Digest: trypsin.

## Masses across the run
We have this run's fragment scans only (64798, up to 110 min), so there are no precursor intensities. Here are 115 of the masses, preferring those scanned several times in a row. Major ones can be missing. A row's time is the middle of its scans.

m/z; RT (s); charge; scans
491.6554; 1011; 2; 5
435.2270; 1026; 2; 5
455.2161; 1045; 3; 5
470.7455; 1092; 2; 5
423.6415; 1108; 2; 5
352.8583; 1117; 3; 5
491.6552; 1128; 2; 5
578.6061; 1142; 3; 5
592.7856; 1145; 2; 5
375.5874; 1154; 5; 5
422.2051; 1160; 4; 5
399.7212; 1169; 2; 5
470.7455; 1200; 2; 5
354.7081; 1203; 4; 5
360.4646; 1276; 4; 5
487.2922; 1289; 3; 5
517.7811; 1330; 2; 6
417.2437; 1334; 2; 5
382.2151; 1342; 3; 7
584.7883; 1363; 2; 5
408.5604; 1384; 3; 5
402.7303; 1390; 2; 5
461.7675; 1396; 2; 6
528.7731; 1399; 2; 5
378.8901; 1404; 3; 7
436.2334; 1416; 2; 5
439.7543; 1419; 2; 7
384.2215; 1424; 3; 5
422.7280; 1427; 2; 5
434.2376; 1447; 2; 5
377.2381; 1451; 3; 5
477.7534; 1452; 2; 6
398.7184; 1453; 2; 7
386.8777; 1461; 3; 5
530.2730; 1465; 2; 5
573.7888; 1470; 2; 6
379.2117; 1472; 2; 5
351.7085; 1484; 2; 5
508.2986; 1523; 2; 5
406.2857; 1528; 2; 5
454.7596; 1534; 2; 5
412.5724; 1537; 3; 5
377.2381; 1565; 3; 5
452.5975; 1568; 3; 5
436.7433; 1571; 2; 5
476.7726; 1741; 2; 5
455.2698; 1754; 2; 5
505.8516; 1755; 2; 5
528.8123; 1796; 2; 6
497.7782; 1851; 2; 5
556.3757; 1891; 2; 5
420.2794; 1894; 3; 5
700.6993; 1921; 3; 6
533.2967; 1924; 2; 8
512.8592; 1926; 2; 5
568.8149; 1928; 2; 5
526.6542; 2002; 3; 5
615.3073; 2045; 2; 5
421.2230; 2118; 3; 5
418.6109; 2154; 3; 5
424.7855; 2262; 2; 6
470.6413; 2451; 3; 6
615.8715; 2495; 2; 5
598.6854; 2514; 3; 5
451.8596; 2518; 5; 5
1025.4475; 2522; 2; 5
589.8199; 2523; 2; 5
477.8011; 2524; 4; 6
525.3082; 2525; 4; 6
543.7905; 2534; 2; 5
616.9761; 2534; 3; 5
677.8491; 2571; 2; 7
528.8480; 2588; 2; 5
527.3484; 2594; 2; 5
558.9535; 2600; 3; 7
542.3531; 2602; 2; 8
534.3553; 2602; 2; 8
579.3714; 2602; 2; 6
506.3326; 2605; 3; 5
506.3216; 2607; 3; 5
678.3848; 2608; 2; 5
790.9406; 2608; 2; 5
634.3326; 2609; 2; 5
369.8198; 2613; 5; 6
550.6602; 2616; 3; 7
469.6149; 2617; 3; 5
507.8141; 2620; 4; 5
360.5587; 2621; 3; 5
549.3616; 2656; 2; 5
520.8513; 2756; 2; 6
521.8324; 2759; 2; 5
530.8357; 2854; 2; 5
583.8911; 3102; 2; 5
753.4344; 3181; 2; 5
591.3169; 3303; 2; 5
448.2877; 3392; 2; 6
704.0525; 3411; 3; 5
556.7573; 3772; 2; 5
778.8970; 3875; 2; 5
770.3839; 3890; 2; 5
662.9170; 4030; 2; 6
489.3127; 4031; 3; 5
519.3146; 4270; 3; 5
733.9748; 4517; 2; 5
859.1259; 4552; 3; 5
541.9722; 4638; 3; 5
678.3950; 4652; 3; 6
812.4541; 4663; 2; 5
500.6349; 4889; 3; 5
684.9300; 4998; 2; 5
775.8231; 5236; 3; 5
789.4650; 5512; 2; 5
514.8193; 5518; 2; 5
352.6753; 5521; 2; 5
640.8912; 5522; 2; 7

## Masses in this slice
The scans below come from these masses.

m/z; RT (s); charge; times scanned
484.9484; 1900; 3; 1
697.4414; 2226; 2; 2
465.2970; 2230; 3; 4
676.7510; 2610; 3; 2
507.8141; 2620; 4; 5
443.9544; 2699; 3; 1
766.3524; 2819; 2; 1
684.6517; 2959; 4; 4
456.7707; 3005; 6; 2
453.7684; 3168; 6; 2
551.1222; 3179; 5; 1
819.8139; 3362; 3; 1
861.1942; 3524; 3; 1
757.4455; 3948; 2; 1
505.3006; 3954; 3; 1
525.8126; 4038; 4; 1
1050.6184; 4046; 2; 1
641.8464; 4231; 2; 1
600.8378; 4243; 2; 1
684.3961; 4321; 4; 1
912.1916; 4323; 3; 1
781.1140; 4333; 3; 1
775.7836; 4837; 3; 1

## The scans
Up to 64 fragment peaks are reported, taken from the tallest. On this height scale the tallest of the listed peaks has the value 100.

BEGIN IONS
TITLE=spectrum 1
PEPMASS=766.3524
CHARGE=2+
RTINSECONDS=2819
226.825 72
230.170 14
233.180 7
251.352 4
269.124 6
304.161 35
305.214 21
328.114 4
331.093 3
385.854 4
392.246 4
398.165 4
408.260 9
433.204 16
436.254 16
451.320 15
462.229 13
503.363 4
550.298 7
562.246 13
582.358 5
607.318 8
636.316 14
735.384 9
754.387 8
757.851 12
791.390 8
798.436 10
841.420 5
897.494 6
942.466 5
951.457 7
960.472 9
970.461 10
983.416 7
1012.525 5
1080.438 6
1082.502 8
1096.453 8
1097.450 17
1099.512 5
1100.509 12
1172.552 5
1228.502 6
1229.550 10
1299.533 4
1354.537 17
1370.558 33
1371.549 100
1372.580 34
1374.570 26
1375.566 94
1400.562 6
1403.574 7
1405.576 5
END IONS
Matched peaks: {"304.161": "y2 +ER", "433.204": "y3 +E", "562.246": "y4 +E", "1096.453": "y9", "436.254": "b1 +(tmtpro)-M", "550.298": "b2 +N", "607.318": "b3 +G", "754.387": "b4 +F", "841.420": "b5 +S", "970.461": "b6 +E", "1099.512": "b7 +E", "408.260": "a1", "942.466": "a6", "305.214": "intact tag"}
ID: (tmtpro)-MNGFSEEEER (very high)

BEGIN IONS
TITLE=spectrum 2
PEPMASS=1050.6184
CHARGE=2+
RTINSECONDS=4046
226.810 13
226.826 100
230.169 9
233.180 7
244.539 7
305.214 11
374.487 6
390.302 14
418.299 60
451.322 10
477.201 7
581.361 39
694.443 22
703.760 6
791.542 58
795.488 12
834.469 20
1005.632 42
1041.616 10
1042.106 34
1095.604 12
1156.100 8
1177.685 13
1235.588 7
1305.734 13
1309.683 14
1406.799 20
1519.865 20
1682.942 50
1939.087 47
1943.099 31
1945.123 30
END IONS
Matched peaks: {"451.322": "y1 +K(tmtpro)", "791.542": "y4 +AIR", "1005.632": "y6 +VD", "1177.685": "y8 +GD", "1305.734": "y9 +Q", "1406.799": "y10 +T", "1519.865": "y11 +L", "1682.942": "y12 +Y", "418.299": "b1 +(tmtpro)-I", "581.361": "b2 +Y", "694.443": "b3 +L", "795.488": "b4 +T", "1095.604": "b7 +QGD", "1309.683": "b9 +VD", "390.302": "a1", "1041.616": "precursor-18^2", "1042.106": "precursor-17^2", "305.214": "intact tag"}
ID: (tmtpro)-IYLTQGDVDAIRK(tmtpro) (very high)

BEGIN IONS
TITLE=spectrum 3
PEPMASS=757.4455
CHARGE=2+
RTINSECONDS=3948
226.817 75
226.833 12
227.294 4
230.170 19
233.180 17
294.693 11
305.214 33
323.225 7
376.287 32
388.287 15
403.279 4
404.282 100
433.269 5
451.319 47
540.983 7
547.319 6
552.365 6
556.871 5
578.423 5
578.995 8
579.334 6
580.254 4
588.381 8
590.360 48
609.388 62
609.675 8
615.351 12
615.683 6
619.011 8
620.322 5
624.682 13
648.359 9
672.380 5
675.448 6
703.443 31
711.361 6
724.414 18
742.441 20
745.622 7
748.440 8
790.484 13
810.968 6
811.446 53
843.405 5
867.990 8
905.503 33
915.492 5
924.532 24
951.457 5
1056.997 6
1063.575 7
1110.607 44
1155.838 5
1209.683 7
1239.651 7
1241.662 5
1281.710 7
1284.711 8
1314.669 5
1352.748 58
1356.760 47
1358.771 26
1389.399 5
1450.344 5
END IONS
Matched peaks: {"451.319": "y1 +K(tmtpro)", "552.365": "y2 +T", "609.388": "y3 +G", "724.414": "y4 +D", "811.446": "y5 +S", "924.532": "y6 +I", "1110.607": "y7 +W", "404.282": "b1 +(tmtpro)-V", "590.360": "b2 +W", "703.443": "b3 +I", "790.484": "b4 +S", "905.503": "b5 +D", "1063.575": "b7 +GT", "376.287": "a1", "675.448": "a3", "748.440": "precursor-18^2", "305.214": "intact tag"}
ID: (tmtpro)-VWISDGTK(tmtpro) (very high)

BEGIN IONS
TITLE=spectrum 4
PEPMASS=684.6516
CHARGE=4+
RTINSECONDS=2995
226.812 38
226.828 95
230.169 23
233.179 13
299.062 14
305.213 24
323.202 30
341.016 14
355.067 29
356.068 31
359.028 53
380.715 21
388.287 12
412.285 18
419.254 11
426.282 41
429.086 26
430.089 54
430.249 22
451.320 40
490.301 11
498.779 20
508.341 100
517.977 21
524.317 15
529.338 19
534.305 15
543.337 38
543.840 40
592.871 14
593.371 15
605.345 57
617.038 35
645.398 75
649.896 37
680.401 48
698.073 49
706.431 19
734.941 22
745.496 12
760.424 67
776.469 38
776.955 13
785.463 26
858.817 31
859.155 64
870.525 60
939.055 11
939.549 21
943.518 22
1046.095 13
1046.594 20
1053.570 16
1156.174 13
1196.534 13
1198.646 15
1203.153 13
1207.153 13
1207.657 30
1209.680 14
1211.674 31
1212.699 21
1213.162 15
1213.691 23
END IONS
Matched peaks: {"451.320": "y1 +K(tmtpro)", "508.341": "y2 +G", "645.398": "y3 +H", "323.202": "y3^2", "760.424": "y4 +D", "380.715": "y4^2", "430.249": "y5^2 +V", "498.779": "y6^2 +H", "1053.570": "y7 +G", "419.254": "b1 +(tmtpro)-N", "426.282": "b2^2 +K(tmtpro)", "543.337": "b4^2 +PH", "592.871": "b5^2 +V", "649.896": "b6^2 +N", "706.431": "b7^2 +I", "734.941": "b8^2 +G", "490.301": "b8^3", "785.463": "b9^2 +T", "870.525": "b11^2 +IG", "939.055": "b12^2 +H", "1046.095": "b14^2 +VD", "776.469": "b9-18^2", "776.955": "b9-17^2", "680.401": "precursor-17^4", "305.213": "intact tag", "543.840": "b4^2+i", "593.371": "b5^2+i", "939.549": "b12^2+i", "1046.594": "b14^2+i"}
ID: (tmtpro)-NK(tmtpro)PHVNIGTIGHVDHGK(tmtpro) (very high)

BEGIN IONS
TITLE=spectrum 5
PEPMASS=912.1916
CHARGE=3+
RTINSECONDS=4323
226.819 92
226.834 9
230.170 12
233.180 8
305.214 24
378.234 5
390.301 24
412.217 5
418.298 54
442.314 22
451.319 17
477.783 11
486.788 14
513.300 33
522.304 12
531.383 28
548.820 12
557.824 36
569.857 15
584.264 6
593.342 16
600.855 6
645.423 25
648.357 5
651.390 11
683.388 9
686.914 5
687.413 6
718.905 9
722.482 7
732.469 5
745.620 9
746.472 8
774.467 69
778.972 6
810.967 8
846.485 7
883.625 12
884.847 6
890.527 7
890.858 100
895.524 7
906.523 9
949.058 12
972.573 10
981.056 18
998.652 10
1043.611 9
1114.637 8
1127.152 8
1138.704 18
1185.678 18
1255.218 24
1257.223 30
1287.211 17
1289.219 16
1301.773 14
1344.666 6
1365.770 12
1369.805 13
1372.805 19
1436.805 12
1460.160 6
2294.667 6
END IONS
Matched peaks: {"451.319": "y1 +K(tmtpro)", "883.625": "y2 +K(tmtpro)", "442.314": "y2^2", "998.652": "y3 +D", "1365.770": "y6 +YGM(ox)", "683.388": "y6^2", "1436.805": "y7 +A", "718.905": "y7^2", "810.967": "y9^2 +AL", "846.485": "y10^2 +A", "981.056": "y13^2 +PTA", "418.298": "b1 +(tmtpro)-I", "531.383": "b2 +I", "645.423": "b3 +N", "774.467": "b4 +E", "972.573": "b6 +PT", "1043.611": "b7 +A", "1114.637": "b8 +A", "1185.678": "b9 +A", "1369.805": "b11 +LA", "1138.704": "y5-64", "593.342": "y5-17^2", "1301.773": "y6-64", "651.390": "y6-64^2", "1372.805": "y7-64", "778.972": "y9-64^2", "949.058": "y13-64^2", "390.301": "a1", "746.472": "a4", "890.858": "precursor-64^3", "906.523": "precursor-17^3", "412.217": "int. PTAAA", "305.214": "intact tag"}
ID: (tmtpro)-IINEPTAAALAYGM(ox)DK(tmtpro)K(tmtpro) (very high)

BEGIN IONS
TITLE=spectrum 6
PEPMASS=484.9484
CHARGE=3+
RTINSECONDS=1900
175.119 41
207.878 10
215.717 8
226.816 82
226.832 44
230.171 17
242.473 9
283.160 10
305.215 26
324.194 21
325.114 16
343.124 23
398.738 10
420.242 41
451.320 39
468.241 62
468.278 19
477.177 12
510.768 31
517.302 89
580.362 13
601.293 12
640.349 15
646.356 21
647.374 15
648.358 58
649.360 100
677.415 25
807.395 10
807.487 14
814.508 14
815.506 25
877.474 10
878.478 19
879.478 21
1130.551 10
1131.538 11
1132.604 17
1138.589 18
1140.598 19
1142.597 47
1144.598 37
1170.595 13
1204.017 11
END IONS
Matched peaks: {"451.320": "y1 +K(tmtpro)", "580.362": "y2 +E", "677.415": "y3 +P", "517.302": "y6^2 +ARE", "420.242": "b1 +(tmtpro)-D", "647.374": "b3 +AR", "324.194": "b3^2", "305.215": "intact tag"}
ID: (tmtpro)-DAREPEK(tmtpro) (moderate)

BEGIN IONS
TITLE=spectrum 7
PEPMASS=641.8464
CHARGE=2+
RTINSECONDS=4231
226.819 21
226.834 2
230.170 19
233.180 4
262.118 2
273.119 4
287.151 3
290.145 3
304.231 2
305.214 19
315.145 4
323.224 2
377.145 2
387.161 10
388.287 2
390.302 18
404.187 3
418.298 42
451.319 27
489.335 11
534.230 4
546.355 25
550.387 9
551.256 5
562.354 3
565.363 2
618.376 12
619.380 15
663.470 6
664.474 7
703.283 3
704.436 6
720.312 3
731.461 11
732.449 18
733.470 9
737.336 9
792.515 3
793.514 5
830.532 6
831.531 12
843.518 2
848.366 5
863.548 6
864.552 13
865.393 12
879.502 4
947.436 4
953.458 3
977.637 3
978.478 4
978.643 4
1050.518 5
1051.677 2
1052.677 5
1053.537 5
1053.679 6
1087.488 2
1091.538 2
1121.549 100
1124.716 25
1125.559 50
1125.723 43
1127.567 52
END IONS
Matched peaks: {"290.145": "y2 +DR", "404.187": "y3 +N", "551.256": "y4 +F", "737.336": "y5 +W", "865.393": "y6 +Q", "418.298": "b1 +(tmtpro)-I", "546.355": "b2 +Q", "879.502": "b4 +WF", "273.119": "y2-17", "387.161": "y3-17", "534.230": "y4-17", "720.312": "y5-17", "848.366": "y6-17", "1091.538": "b6-17", "390.302": "a1", "704.436": "a3", "377.145": "int. FND", "305.214": "intact tag"}
ID: (tmtpro)-IQWFNDR (very high)

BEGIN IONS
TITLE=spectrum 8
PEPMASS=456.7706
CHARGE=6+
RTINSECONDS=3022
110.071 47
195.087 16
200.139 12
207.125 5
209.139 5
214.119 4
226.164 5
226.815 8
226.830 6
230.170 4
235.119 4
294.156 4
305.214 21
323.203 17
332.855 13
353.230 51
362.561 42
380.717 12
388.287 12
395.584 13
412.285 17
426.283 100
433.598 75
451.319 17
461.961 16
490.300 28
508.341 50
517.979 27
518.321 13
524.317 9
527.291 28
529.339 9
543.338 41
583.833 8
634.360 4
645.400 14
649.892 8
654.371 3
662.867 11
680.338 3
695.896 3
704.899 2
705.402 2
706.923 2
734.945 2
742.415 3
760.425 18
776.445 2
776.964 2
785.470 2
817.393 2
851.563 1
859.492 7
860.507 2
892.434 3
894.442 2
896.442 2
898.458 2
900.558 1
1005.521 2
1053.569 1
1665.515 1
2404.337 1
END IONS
Same neutral mass as scan 4, in a different charge state and at about the same time. Shared peaks include that scan's b9^2, y1, y2, y3, y3^2, y4, y4^2 and y7.
Matched peaks: {"451.319": "y1 +K(tmtpro)", "226.164": "y1^2", "508.341": "y2 +G", "645.400": "y3 +H", "323.203": "y3^2", "760.425": "y4 +D", "380.717": "y4^2", "859.492": "y5 +V", "332.855": "y6^3 +H", "1053.569": "y7 +G", "527.291": "y7^2", "583.833": "y8^2 +I", "634.360": "y9^2 +T", "662.867": "y10^2 +G", "851.563": "b2 +(tmtpro)-NK(tmtpro)", "426.283": "b2^2", "543.338": "b4^2 +PH", "362.561": "b4^3", "395.584": "b5^3 +V", "649.892": "b6^2 +N", "433.598": "b6^3", "734.945": "b8^2 +IG", "490.300": "b8^3", "785.470": "b9^2 +T", "742.415": "y4-18", "776.964": "b9-17^2", "195.087": "int. GH", "207.125": "int. PH-28", "214.119": "int. VN", "235.119": "int. PH", "294.156": "int. GHV", "110.071": "immonium H", "305.214": "intact tag"}
ID: (tmtpro)-NK(tmtpro)PHVNIGTIGHVDHGK(tmtpro) (very high)

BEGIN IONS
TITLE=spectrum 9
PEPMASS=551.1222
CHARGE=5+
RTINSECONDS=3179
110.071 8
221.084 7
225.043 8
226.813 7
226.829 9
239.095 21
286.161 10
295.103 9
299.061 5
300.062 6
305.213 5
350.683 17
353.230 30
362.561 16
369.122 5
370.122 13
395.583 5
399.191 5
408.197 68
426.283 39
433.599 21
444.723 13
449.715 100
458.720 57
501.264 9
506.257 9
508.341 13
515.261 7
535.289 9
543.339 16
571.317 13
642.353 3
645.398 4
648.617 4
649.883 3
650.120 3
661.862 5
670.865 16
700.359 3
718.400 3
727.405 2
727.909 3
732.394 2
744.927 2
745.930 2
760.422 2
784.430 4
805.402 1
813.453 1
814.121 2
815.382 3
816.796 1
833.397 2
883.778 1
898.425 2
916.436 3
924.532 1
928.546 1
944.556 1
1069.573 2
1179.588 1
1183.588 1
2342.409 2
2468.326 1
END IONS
Compared with scan 8, the neutral mass is about 15.99 Da heavier. Recurring here: scan 8's b2^2, b4^2, b4^3, b5^3, b6^3, y2, y3 and y4. Moved by the same mass, divided by the ion's charge: that scan's y7 to 1069.573, y7^2 to 535.289, y9^2 to 642.353, y10^2 to 670.865.
Matched peaks: {"508.341": "y2 +GK(tmtpro)", "645.398": "y3 +H", "760.422": "y4 +D", "1069.573": "y7 +GH(ox)V", "535.289": "y7^2", "642.353": "y9^2 +TI", "670.865": "y10^2 +G", "727.405": "y11^2 +I", "784.430": "y12^2 +N", "426.283": "b2^2 +(tmtpro)-NK(tmtpro)", "543.339": "b4^2 +PH", "362.561": "b4^3", "395.583": "b5^3 +V", "433.599": "b6^3 +N", "661.862": "y10-18^2", "718.400": "y11-18^2", "110.071": "immonium H", "305.213": "intact tag", "727.909": "y11^2+i"}
ID: (tmtpro)-NK(tmtpro)PHVNIGTIGH(ox)VDHGK(tmtpro) (moderate)

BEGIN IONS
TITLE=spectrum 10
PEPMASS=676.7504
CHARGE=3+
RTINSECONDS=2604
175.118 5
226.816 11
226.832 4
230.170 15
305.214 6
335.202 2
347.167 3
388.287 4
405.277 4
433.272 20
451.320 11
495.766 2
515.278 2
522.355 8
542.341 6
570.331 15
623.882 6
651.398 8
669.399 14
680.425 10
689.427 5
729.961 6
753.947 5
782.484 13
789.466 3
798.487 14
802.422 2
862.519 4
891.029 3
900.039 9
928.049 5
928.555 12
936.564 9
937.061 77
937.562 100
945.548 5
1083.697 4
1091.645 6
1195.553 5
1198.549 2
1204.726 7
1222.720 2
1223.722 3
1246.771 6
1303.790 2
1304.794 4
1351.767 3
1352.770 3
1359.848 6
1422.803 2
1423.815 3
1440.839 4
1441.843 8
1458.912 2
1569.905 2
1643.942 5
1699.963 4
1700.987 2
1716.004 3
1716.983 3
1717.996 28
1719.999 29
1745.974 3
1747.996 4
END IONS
Matched peaks: {"451.320": "y1 +K(tmtpro)", "522.355": "y2 +A", "651.398": "y3 +E", "1083.697": "y4 +K(tmtpro)", "1246.771": "y5 +Y", "623.882": "y5^2", "1359.848": "y6 +I", "680.425": "y6^2", "1458.912": "y7 +V", "729.961": "y7^2", "798.487": "y8^2 +H", "433.272": "b1 +(tmtpro)-Q", "570.331": "b2 +H", "669.399": "b3 +V", "335.202": "b3^2", "782.484": "b4 +I", "945.548": "b5 +Y", "689.427": "b6^2 +K(tmtpro)", "753.947": "b7^2 +E", "789.466": "b8^2 +A", "405.277": "a1", "542.341": "a2", "305.214": "intact tag"}
ID: (tmtpro)-QHVIYK(tmtpro)EAK(tmtpro) (very high)

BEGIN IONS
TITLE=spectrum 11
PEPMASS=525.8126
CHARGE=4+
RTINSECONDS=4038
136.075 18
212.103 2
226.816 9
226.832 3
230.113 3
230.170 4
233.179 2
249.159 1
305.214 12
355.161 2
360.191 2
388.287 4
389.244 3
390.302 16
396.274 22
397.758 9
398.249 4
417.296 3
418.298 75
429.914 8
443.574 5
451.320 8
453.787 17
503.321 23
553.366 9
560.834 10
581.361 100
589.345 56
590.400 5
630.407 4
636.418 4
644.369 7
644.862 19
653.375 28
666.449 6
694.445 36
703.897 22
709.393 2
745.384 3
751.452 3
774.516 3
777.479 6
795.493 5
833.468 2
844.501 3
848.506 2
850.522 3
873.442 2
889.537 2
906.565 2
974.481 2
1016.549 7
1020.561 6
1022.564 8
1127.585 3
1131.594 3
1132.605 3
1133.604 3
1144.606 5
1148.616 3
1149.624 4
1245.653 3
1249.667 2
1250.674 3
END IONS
Same neutral mass as scan 2, in a different charge state and at about the same time. The peaks in common include that scan's b1, b2, b3, b4 and y1.
Matched peaks: {"451.320": "y1 +K(tmtpro)", "396.274": "y4^2 +AIR", "906.565": "y5 +D", "453.787": "y5^2", "503.321": "y6^2 +V", "560.834": "y7^2 +D", "589.345": "y8^2 +G", "653.375": "y9^2 +Q", "703.897": "y10^2 +T", "418.298": "b1 +(tmtpro)-I", "581.361": "b2 +Y", "694.445": "b3 +L", "795.493": "b4 +T", "774.516": "y4-17", "889.537": "y5-17", "644.369": "y9-18^2", "644.862": "y9-17^2", "777.479": "b4-18", "390.302": "a1", "553.366": "a2", "666.449": "a3", "212.103": "int. TQ-18", "230.113": "int. TQ", "136.075": "immonium Y", "305.214": "intact tag"}
ID: (tmtpro)-IYLTQGDVDAIRK(tmtpro) (very high)

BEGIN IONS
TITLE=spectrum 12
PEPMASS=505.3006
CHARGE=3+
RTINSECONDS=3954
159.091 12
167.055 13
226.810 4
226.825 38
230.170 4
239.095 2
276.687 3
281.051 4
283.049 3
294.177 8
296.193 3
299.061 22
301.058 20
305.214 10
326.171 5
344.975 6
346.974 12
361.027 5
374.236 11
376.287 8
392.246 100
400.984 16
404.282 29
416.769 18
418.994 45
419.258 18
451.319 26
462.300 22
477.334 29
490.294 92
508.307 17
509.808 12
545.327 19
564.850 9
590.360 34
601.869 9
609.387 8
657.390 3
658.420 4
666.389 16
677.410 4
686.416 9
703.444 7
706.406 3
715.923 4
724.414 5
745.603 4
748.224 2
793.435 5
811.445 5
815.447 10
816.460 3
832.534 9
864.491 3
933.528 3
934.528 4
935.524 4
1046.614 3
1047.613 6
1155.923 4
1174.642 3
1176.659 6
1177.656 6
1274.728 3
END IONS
Same neutral mass as scan 3, at another charge and at about the same time. Shared peaks include that scan's b1, b2, b3, y1, y3, y4 and y5.
Matched peaks: {"451.319": "y1 +K(tmtpro)", "276.687": "y2^2 +T", "609.387": "y3 +G", "724.414": "y4 +D", "811.445": "y5 +S", "404.282": "b1 +(tmtpro)-V", "590.360": "b2 +W", "703.444": "b3 +I", "296.193": "y3-18^2", "706.406": "y4-18", "793.435": "y5-18", "376.287": "a1", "159.091": "immonium W", "305.214": "intact tag"}
ID: (tmtpro)-VWISDGTK(tmtpro) (very high)

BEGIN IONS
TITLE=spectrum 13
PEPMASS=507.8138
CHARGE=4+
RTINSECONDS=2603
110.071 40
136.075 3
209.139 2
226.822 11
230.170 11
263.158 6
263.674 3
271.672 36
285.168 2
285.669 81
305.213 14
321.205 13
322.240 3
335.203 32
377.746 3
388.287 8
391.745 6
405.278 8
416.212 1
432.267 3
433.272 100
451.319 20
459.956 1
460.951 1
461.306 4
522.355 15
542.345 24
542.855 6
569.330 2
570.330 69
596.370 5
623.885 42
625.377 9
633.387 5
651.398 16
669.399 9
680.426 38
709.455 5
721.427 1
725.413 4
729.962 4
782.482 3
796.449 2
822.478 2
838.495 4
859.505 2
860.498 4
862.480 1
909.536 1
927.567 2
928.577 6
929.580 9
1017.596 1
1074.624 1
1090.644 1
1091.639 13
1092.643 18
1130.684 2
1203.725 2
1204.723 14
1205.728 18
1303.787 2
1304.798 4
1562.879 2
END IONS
Same neutral mass as scan 10, in a different charge state and at about the same time. The peaks in common include that scan's b3^2, b4, y1, y2, y3, y5^2, y6^2 and y7^2.
Matched peaks: {"451.319": "y1 +K(tmtpro)", "522.355": "y2 +A", "651.398": "y3 +E", "623.885": "y5^2 +YK(tmtpro)", "680.426": "y6^2 +I", "729.962": "y7^2 +V", "433.272": "b1 +(tmtpro)-Q", "570.330": "b2 +H", "285.669": "b2^2", "669.399": "b3 +V", "335.203": "b3^2", "782.482": "b4 +I", "391.745": "b4^2", "459.956": "b6^3 +YK(tmtpro)", "633.387": "y3-18", "405.278": "a1", "596.370": "int. YK(tmtpro)", "709.455": "int. IYK(tmtpro)", "725.413": "int. YK(tmtpro)E", "796.449": "int. YK(tmtpro)EA", "838.495": "int. IYK(tmtpro)E", "110.071": "immonium H", "136.075": "immonium Y", "305.213": "intact tag"}
ID: (tmtpro)-QHVIYK(tmtpro)EAK(tmtpro) (very high)

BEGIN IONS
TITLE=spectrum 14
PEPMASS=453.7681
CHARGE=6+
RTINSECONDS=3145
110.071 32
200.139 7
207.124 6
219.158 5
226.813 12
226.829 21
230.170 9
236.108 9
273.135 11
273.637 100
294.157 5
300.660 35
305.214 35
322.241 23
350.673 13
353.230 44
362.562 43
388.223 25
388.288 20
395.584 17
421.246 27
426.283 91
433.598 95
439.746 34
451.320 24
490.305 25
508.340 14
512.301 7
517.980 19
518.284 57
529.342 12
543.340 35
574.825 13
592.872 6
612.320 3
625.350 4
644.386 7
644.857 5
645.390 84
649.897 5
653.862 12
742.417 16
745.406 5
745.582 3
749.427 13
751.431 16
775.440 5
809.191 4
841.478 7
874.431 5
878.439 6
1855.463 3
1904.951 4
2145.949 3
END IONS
Relative to scan 4, this peptide measures about 18.01 Da lighter. Recurring here: that scan's b2^2, b4^2, b5^2, b6^2, b8^3, y1 and y2. Moved by the same mass, divided by the ion's charge: that scan's y4 to 742.417, y5^2 to 421.246.
Matched peaks: {"451.320": "y1 +K(tmtpro)", "508.340": "y2 +G", "742.417": "y4 +D(-h2o)H", "841.478": "y5 +V", "421.246": "y5^2", "518.284": "y7^2 +GH", "574.825": "y8^2 +I", "625.350": "y9^2 +T", "653.862": "y10^2 +G", "426.283": "b2^2 +(tmtpro)-NK(tmtpro)", "543.340": "b4^2 +PH", "362.562": "b4^3", "592.872": "b5^2 +V", "395.584": "b5^3", "649.897": "b6^2 +N", "433.598": "b6^3", "490.305": "b8^3 +IG", "644.857": "y10-18^2", "294.157": "int. GHV", "110.071": "immonium H", "305.214": "intact tag"}
ID: (tmtpro)-NK(tmtpro)PHVNIGTIGHVD(-h2o)HGK(tmtpro) (high)

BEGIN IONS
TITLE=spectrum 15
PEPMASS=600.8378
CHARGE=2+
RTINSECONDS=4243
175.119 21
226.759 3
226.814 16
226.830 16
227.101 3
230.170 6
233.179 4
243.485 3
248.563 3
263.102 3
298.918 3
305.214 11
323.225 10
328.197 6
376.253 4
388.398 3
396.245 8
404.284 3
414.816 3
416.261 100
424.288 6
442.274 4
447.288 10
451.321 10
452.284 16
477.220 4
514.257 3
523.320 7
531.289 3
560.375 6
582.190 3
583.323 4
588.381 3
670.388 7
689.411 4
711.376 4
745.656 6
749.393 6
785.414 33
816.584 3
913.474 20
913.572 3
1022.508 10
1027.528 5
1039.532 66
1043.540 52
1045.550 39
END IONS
Matched peaks: {"175.119": "y1 +R", "416.261": "y4 +AGI", "531.289": "y5 +N(deam)", "749.393": "y7 +AF", "452.284": "b1 +(tmtpro)-F", "523.320": "b2 +A", "670.388": "b3 +F", "785.414": "b4 +N(deam)", "913.474": "b6 +AG", "328.197": "y3-17", "514.257": "y5-17", "424.288": "a1", "263.102": "int. FN(deam)", "305.214": "intact tag"}
ID: (tmtpro)-FAFN(deam)AGIR (very high)

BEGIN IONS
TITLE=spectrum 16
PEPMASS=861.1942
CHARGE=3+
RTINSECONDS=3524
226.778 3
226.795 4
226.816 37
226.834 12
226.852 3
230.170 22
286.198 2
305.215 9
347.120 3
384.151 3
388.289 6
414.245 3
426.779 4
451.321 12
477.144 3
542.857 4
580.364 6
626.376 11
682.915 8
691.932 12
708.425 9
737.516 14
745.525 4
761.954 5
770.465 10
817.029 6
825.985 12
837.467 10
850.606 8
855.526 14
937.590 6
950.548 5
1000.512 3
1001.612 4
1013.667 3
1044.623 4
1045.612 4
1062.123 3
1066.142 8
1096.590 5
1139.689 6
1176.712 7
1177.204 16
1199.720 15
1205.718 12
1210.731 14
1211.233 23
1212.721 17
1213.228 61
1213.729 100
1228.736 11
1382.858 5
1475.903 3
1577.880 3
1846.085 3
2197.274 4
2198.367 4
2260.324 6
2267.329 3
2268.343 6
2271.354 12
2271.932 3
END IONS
Matched peaks: {"451.321": "y1 +K(tmtpro)", "580.364": "y2 +E", "708.425": "y3 +Q", "837.467": "y4 +E", "950.548": "y5 +L", "1382.858": "y6 +K(tmtpro)", "691.932": "y6^2", "737.516": "b1 +(tmtpro)-K(tmtpro)", "850.606": "b2 +I", "1013.667": "b3 +Y", "542.857": "b4^2 +A", "1199.720": "b5 +D", "937.590": "b8^2 +K(tmtpro)LE", "1001.612": "b9^2 +Q", "1066.142": "b10^2 +E", "682.915": "y6-18^2", "855.526": "precursor-17^3", "305.215": "intact tag"}
ID: (tmtpro)-K(tmtpro)IYADK(tmtpro)LEQEK(tmtpro) (very high)

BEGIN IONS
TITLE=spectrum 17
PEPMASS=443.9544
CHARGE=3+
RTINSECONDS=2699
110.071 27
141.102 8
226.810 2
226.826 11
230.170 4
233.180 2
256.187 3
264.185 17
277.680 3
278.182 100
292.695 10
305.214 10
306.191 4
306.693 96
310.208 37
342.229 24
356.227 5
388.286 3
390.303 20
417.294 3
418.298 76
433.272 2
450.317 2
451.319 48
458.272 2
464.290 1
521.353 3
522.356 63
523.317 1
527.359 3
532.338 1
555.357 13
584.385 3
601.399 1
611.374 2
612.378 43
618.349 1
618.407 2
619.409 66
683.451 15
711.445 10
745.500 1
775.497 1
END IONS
Matched peaks: {"451.319": "y1 +K(tmtpro)", "522.356": "y2 +A", "619.409": "y3 +P", "310.208": "y3^2", "775.497": "y5 +GV", "418.298": "b1 +(tmtpro)-I", "555.357": "b2 +H", "278.182": "b2^2", "612.378": "b3 +G", "306.693": "b3^2", "711.445": "b4 +V", "356.227": "b4^2", "601.399": "y3-18", "390.303": "a1", "527.359": "a2", "584.385": "a3", "683.451": "a4", "110.071": "immonium H", "305.214": "intact tag"}
ID: (tmtpro)-IHGVPAK(tmtpro) (very high)

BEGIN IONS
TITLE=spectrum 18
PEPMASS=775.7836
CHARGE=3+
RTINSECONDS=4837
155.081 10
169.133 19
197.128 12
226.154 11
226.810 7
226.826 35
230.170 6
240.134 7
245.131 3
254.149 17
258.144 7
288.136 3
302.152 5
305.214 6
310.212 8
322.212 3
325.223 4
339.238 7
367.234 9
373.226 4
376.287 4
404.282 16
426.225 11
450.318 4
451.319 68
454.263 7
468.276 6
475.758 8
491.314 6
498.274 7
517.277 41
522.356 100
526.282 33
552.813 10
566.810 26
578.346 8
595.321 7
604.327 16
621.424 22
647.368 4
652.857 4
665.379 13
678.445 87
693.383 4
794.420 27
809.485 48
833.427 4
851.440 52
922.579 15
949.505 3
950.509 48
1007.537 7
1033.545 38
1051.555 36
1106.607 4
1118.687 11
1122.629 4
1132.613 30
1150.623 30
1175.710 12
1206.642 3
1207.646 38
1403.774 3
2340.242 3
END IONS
Matched peaks: {"451.319": "y1 +K(tmtpro)", "522.356": "y2 +A", "621.424": "y3 +V", "678.445": "y4 +G", "809.485": "y5 +M", "1118.687": "y8 +PVL", "1175.710": "y9 +G", "404.282": "b1 +(tmtpro)-V", "491.314": "b2 +S", "578.346": "b3 +S", "665.379": "b4 +S", "794.420": "b5 +E", "851.440": "b6 +G", "950.509": "b7 +V", "1051.555": "b8 +T", "1150.623": "b9 +V", "1207.646": "b10 +G", "1403.774": "b12 +PV", "647.368": "b4-18", "833.427": "b6-18", "1033.545": "b8-18", "1132.613": "b9-18", "376.287": "a1", "1122.629": "a9", "155.081": "int. GP", "169.133": "int. PV-28", "197.128": "int. PV", "240.134": "int. GVT-18", "245.131": "int. LM", "254.149": "int. VGP", "258.144": "int. GVT", "288.136": "int. MGV", "302.152": "int. LMG", "310.212": "int. PVL", "367.234": "int. GPVL", "498.274": "int. PVLMG", "305.214": "intact tag"}
ID: (tmtpro)-VSSSEGVTVGPVLMGVAK(tmtpro) (very high)

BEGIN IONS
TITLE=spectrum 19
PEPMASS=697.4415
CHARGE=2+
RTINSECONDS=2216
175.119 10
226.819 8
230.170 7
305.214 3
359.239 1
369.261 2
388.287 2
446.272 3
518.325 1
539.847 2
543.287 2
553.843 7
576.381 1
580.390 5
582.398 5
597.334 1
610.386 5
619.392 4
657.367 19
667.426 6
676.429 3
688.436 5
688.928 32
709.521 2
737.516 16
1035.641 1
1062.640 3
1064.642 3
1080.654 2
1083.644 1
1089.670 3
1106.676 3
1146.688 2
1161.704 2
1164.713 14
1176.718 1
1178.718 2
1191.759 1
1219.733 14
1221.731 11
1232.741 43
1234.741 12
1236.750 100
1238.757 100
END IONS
Matched peaks: {"175.119": "y1 +R", "359.239": "y3 +AL", "446.272": "y4 +S", "657.367": "y6 +PN", "737.516": "b1 +(tmtpro)-K(tmtpro)", "1035.641": "b4 +PNS", "518.325": "b4^2", "1106.676": "b5 +A", "553.843": "b5^2", "610.386": "b6^2 +L", "543.287": "y5-17", "709.521": "a1", "688.436": "precursor-18^2", "688.928": "precursor-17^2", "305.214": "intact tag"}
ID: (tmtpro)-K(tmtpro)PNSALR (high)

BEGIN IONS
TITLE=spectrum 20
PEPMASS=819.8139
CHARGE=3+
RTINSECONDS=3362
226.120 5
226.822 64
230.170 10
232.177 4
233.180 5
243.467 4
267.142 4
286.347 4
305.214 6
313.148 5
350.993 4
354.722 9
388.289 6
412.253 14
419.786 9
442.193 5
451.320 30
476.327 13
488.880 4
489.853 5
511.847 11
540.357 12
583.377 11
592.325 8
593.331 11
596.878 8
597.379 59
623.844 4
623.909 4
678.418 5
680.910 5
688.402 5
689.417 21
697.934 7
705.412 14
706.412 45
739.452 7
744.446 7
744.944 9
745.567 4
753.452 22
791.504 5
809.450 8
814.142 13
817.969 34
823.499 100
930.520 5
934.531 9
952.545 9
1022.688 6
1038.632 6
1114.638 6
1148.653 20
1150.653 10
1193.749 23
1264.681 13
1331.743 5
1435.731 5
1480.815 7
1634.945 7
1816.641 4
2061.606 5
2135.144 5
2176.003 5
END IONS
Matched peaks: {"451.320": "y1 +K(tmtpro)", "823.499": "y4 +PQF", "412.253": "y4^2", "952.545": "y5 +E", "1264.681": "y8 +PSQ", "1435.731": "y10 +GN", "419.786": "b2^2 +(tmtpro)-TK(tmtpro)", "476.327": "b3^2 +L", "1022.688": "b4 +A", "511.847": "b4^2", "540.357": "b5^2 +G", "1193.749": "b6 +N", "597.379": "b6^2", "689.417": "b8^2 +PS", "753.452": "b9^2 +Q", "1634.945": "b10 +E", "817.969": "b10^2", "930.520": "b12^2 +PQ", "934.531": "y5-18", "623.844": "y8-18^2", "680.910": "b8-17^2", "744.446": "b9-18^2", "744.944": "b9-17^2", "809.450": "b10-17^2", "814.142": "precursor-17^3", "226.120": "int. PQ", "313.148": "int. PSQ", "442.193": "int. PSQE", "305.214": "intact tag"}
ID: (tmtpro)-TK(tmtpro)LAGNPSQEPQFK(tmtpro) (very high)

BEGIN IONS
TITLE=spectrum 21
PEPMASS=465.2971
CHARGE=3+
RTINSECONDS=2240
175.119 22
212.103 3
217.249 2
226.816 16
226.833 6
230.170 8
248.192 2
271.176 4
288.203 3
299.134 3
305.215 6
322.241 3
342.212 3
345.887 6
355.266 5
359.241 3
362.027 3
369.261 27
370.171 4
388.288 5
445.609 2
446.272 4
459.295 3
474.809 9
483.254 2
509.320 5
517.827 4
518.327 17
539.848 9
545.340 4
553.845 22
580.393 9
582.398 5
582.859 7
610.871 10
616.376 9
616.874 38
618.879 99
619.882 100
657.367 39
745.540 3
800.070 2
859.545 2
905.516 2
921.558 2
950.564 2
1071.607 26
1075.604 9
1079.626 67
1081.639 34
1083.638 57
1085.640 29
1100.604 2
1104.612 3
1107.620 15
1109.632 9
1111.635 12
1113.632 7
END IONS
The same neutral mass as scan 19, at another charge and at about the same time. Shared peaks include that scan's b4^2, b5^2, y1, y3, y4 and y6.
Matched peaks: {"175.119": "y1 +R", "288.203": "y2 +L", "359.241": "y3 +A", "446.272": "y4 +S", "657.367": "y6 +PN", "369.261": "b1^2 +(tmtpro)-K(tmtpro)", "474.809": "b3^2 +PN", "518.327": "b4^2 +S", "553.845": "b5^2 +A", "271.176": "y2-17", "342.212": "y3-17", "509.320": "b4-18^2", "459.295": "precursor-18^3", "299.134": "int. PNS", "370.171": "int. PNSA", "483.254": "int. PNSAL", "305.215": "intact tag"}
ID: (tmtpro)-K(tmtpro)PNSALR (high)

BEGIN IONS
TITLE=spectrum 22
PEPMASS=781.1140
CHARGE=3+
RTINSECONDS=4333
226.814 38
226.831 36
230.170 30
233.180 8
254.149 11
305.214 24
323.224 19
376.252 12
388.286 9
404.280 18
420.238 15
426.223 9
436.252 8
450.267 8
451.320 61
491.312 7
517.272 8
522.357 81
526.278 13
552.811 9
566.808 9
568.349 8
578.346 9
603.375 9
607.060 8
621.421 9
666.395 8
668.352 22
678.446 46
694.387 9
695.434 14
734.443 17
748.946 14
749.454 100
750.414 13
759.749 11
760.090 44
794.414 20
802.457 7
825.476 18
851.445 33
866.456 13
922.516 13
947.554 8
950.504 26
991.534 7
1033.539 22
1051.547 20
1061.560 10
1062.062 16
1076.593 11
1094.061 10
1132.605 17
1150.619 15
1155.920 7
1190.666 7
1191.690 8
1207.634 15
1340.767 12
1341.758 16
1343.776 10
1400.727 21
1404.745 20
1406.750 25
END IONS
Compared with scan 18, this peptide measures about 15.99 Da heavier. Recurring here: that scan's b7, b8, b9, b10, y1, y2, y3 and y4. Moved by the same mass: that scan's y5 to 825.476, y9 to 1191.690.
Matched peaks: {"451.320": "y1 +K(tmtpro)", "522.357": "y2 +A", "621.421": "y3 +V", "678.446": "y4 +G", "825.476": "y5 +M(ox)", "1191.690": "y9", "404.280": "b1 +(tmtpro)-V", "491.312": "b2 +S", "578.346": "b3 +S", "794.414": "b5 +SE", "851.445": "b6 +G", "950.504": "b7 +V", "1051.547": "b8 +T", "1150.619": "b9 +V", "1207.634": "b10 +G", "1033.539": "b8-18", "1132.605": "b9-18", "922.516": "a7", "254.149": "int. VGP", "305.214": "intact tag"}
ID: (tmtpro)-VSSSEGVTVGPVLM(ox)GVAK(tmtpro) (very high)

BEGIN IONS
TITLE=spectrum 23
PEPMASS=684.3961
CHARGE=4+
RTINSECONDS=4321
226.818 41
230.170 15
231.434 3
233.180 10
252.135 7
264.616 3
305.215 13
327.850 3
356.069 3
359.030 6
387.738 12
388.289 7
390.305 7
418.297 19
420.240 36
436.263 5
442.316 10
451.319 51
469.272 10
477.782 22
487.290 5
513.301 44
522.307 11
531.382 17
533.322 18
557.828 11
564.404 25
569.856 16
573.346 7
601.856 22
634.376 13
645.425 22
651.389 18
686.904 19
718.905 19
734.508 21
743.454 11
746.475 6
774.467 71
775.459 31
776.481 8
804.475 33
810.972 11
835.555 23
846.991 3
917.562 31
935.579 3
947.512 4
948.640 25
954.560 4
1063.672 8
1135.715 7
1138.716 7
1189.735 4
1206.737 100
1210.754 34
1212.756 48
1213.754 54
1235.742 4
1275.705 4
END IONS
Same neutral mass as scan 5, in a different charge state and at about the same time. The peaks in common include scan 5's b1, b2, b3, b4, y1, y2^2, y7^2 and y9^2.
Matched peaks: {"451.319": "y1 +K(tmtpro)", "442.316": "y2^2 +K(tmtpro)", "573.346": "y4^2 +M(ox)D", "601.856": "y5^2 +G", "718.905": "y7^2 +AY", "810.972": "y9^2 +AL", "418.297": "b1 +(tmtpro)-I", "531.382": "b2 +I", "645.425": "b3 +N", "774.467": "b4 +E", "569.856": "y5-64^2", "686.904": "y7-64^2", "954.560": "b6-18", "390.305": "a1", "746.475": "a4", "305.215": "intact tag"}
ID: (tmtpro)-IINEPTAAALAYGM(ox)DK(tmtpro)K(tmtpro) (very high)

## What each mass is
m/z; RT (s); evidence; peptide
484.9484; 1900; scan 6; (tmtpro)-DAREPEK(tmtpro) (uncertain)
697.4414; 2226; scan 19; (tmtpro)-K(tmtpro)PNSALR
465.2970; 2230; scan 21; (tmtpro)-K(tmtpro)PNSALR
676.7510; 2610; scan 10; (tmtpro)-QHVIYK(tmtpro)EAK(tmtpro)
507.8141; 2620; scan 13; (tmtpro)-QHVIYK(tmtpro)EAK(tmtpro)
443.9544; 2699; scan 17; (tmtpro)-IHGVPAK(tmtpro)
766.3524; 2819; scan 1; (tmtpro)-MNGFSEEEER
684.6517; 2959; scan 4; (tmtpro)-NK(tmtpro)PHVNIGTIGHVDHGK(tmtpro)
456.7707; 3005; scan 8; (tmtpro)-NK(tmtpro)PHVNIGTIGHVDHGK(tmtpro)
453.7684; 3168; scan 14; (tmtpro)-NK(tmtpro)PHVNIGTIGHVD(-h2o)HGK(tmtpro)
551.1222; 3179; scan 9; (tmtpro)-NK(tmtpro)PHVNIGTIGH(ox)VDHGK(tmtpro) (uncertain)
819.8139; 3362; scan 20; (tmtpro)-TK(tmtpro)LAGNPSQEPQFK(tmtpro)
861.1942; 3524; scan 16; (tmtpro)-K(tmtpro)IYADK(tmtpro)LEQEK(tmtpro)
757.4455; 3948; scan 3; (tmtpro)-VWISDGTK(tmtpro)
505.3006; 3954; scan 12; (tmtpro)-VWISDGTK(tmtpro)
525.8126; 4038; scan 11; (tmtpro)-IYLTQGDVDAIRK(tmtpro)
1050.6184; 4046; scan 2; (tmtpro)-IYLTQGDVDAIRK(tmtpro)
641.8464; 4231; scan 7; (tmtpro)-IQWFNDR
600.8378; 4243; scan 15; (tmtpro)-FAFN(deam)AGIR
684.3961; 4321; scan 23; (tmtpro)-IINEPTAAALAYGM(ox)DK(tmtpro)K(tmtpro)
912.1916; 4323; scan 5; (tmtpro)-IINEPTAAALAYGM(ox)DK(tmtpro)K(tmtpro)
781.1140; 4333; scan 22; (tmtpro)-VSSSEGVTVGPVLM(ox)GVAK(tmtpro)
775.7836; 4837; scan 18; (tmtpro)-VSSSEGVTVGPVLMGVAK(tmtpro)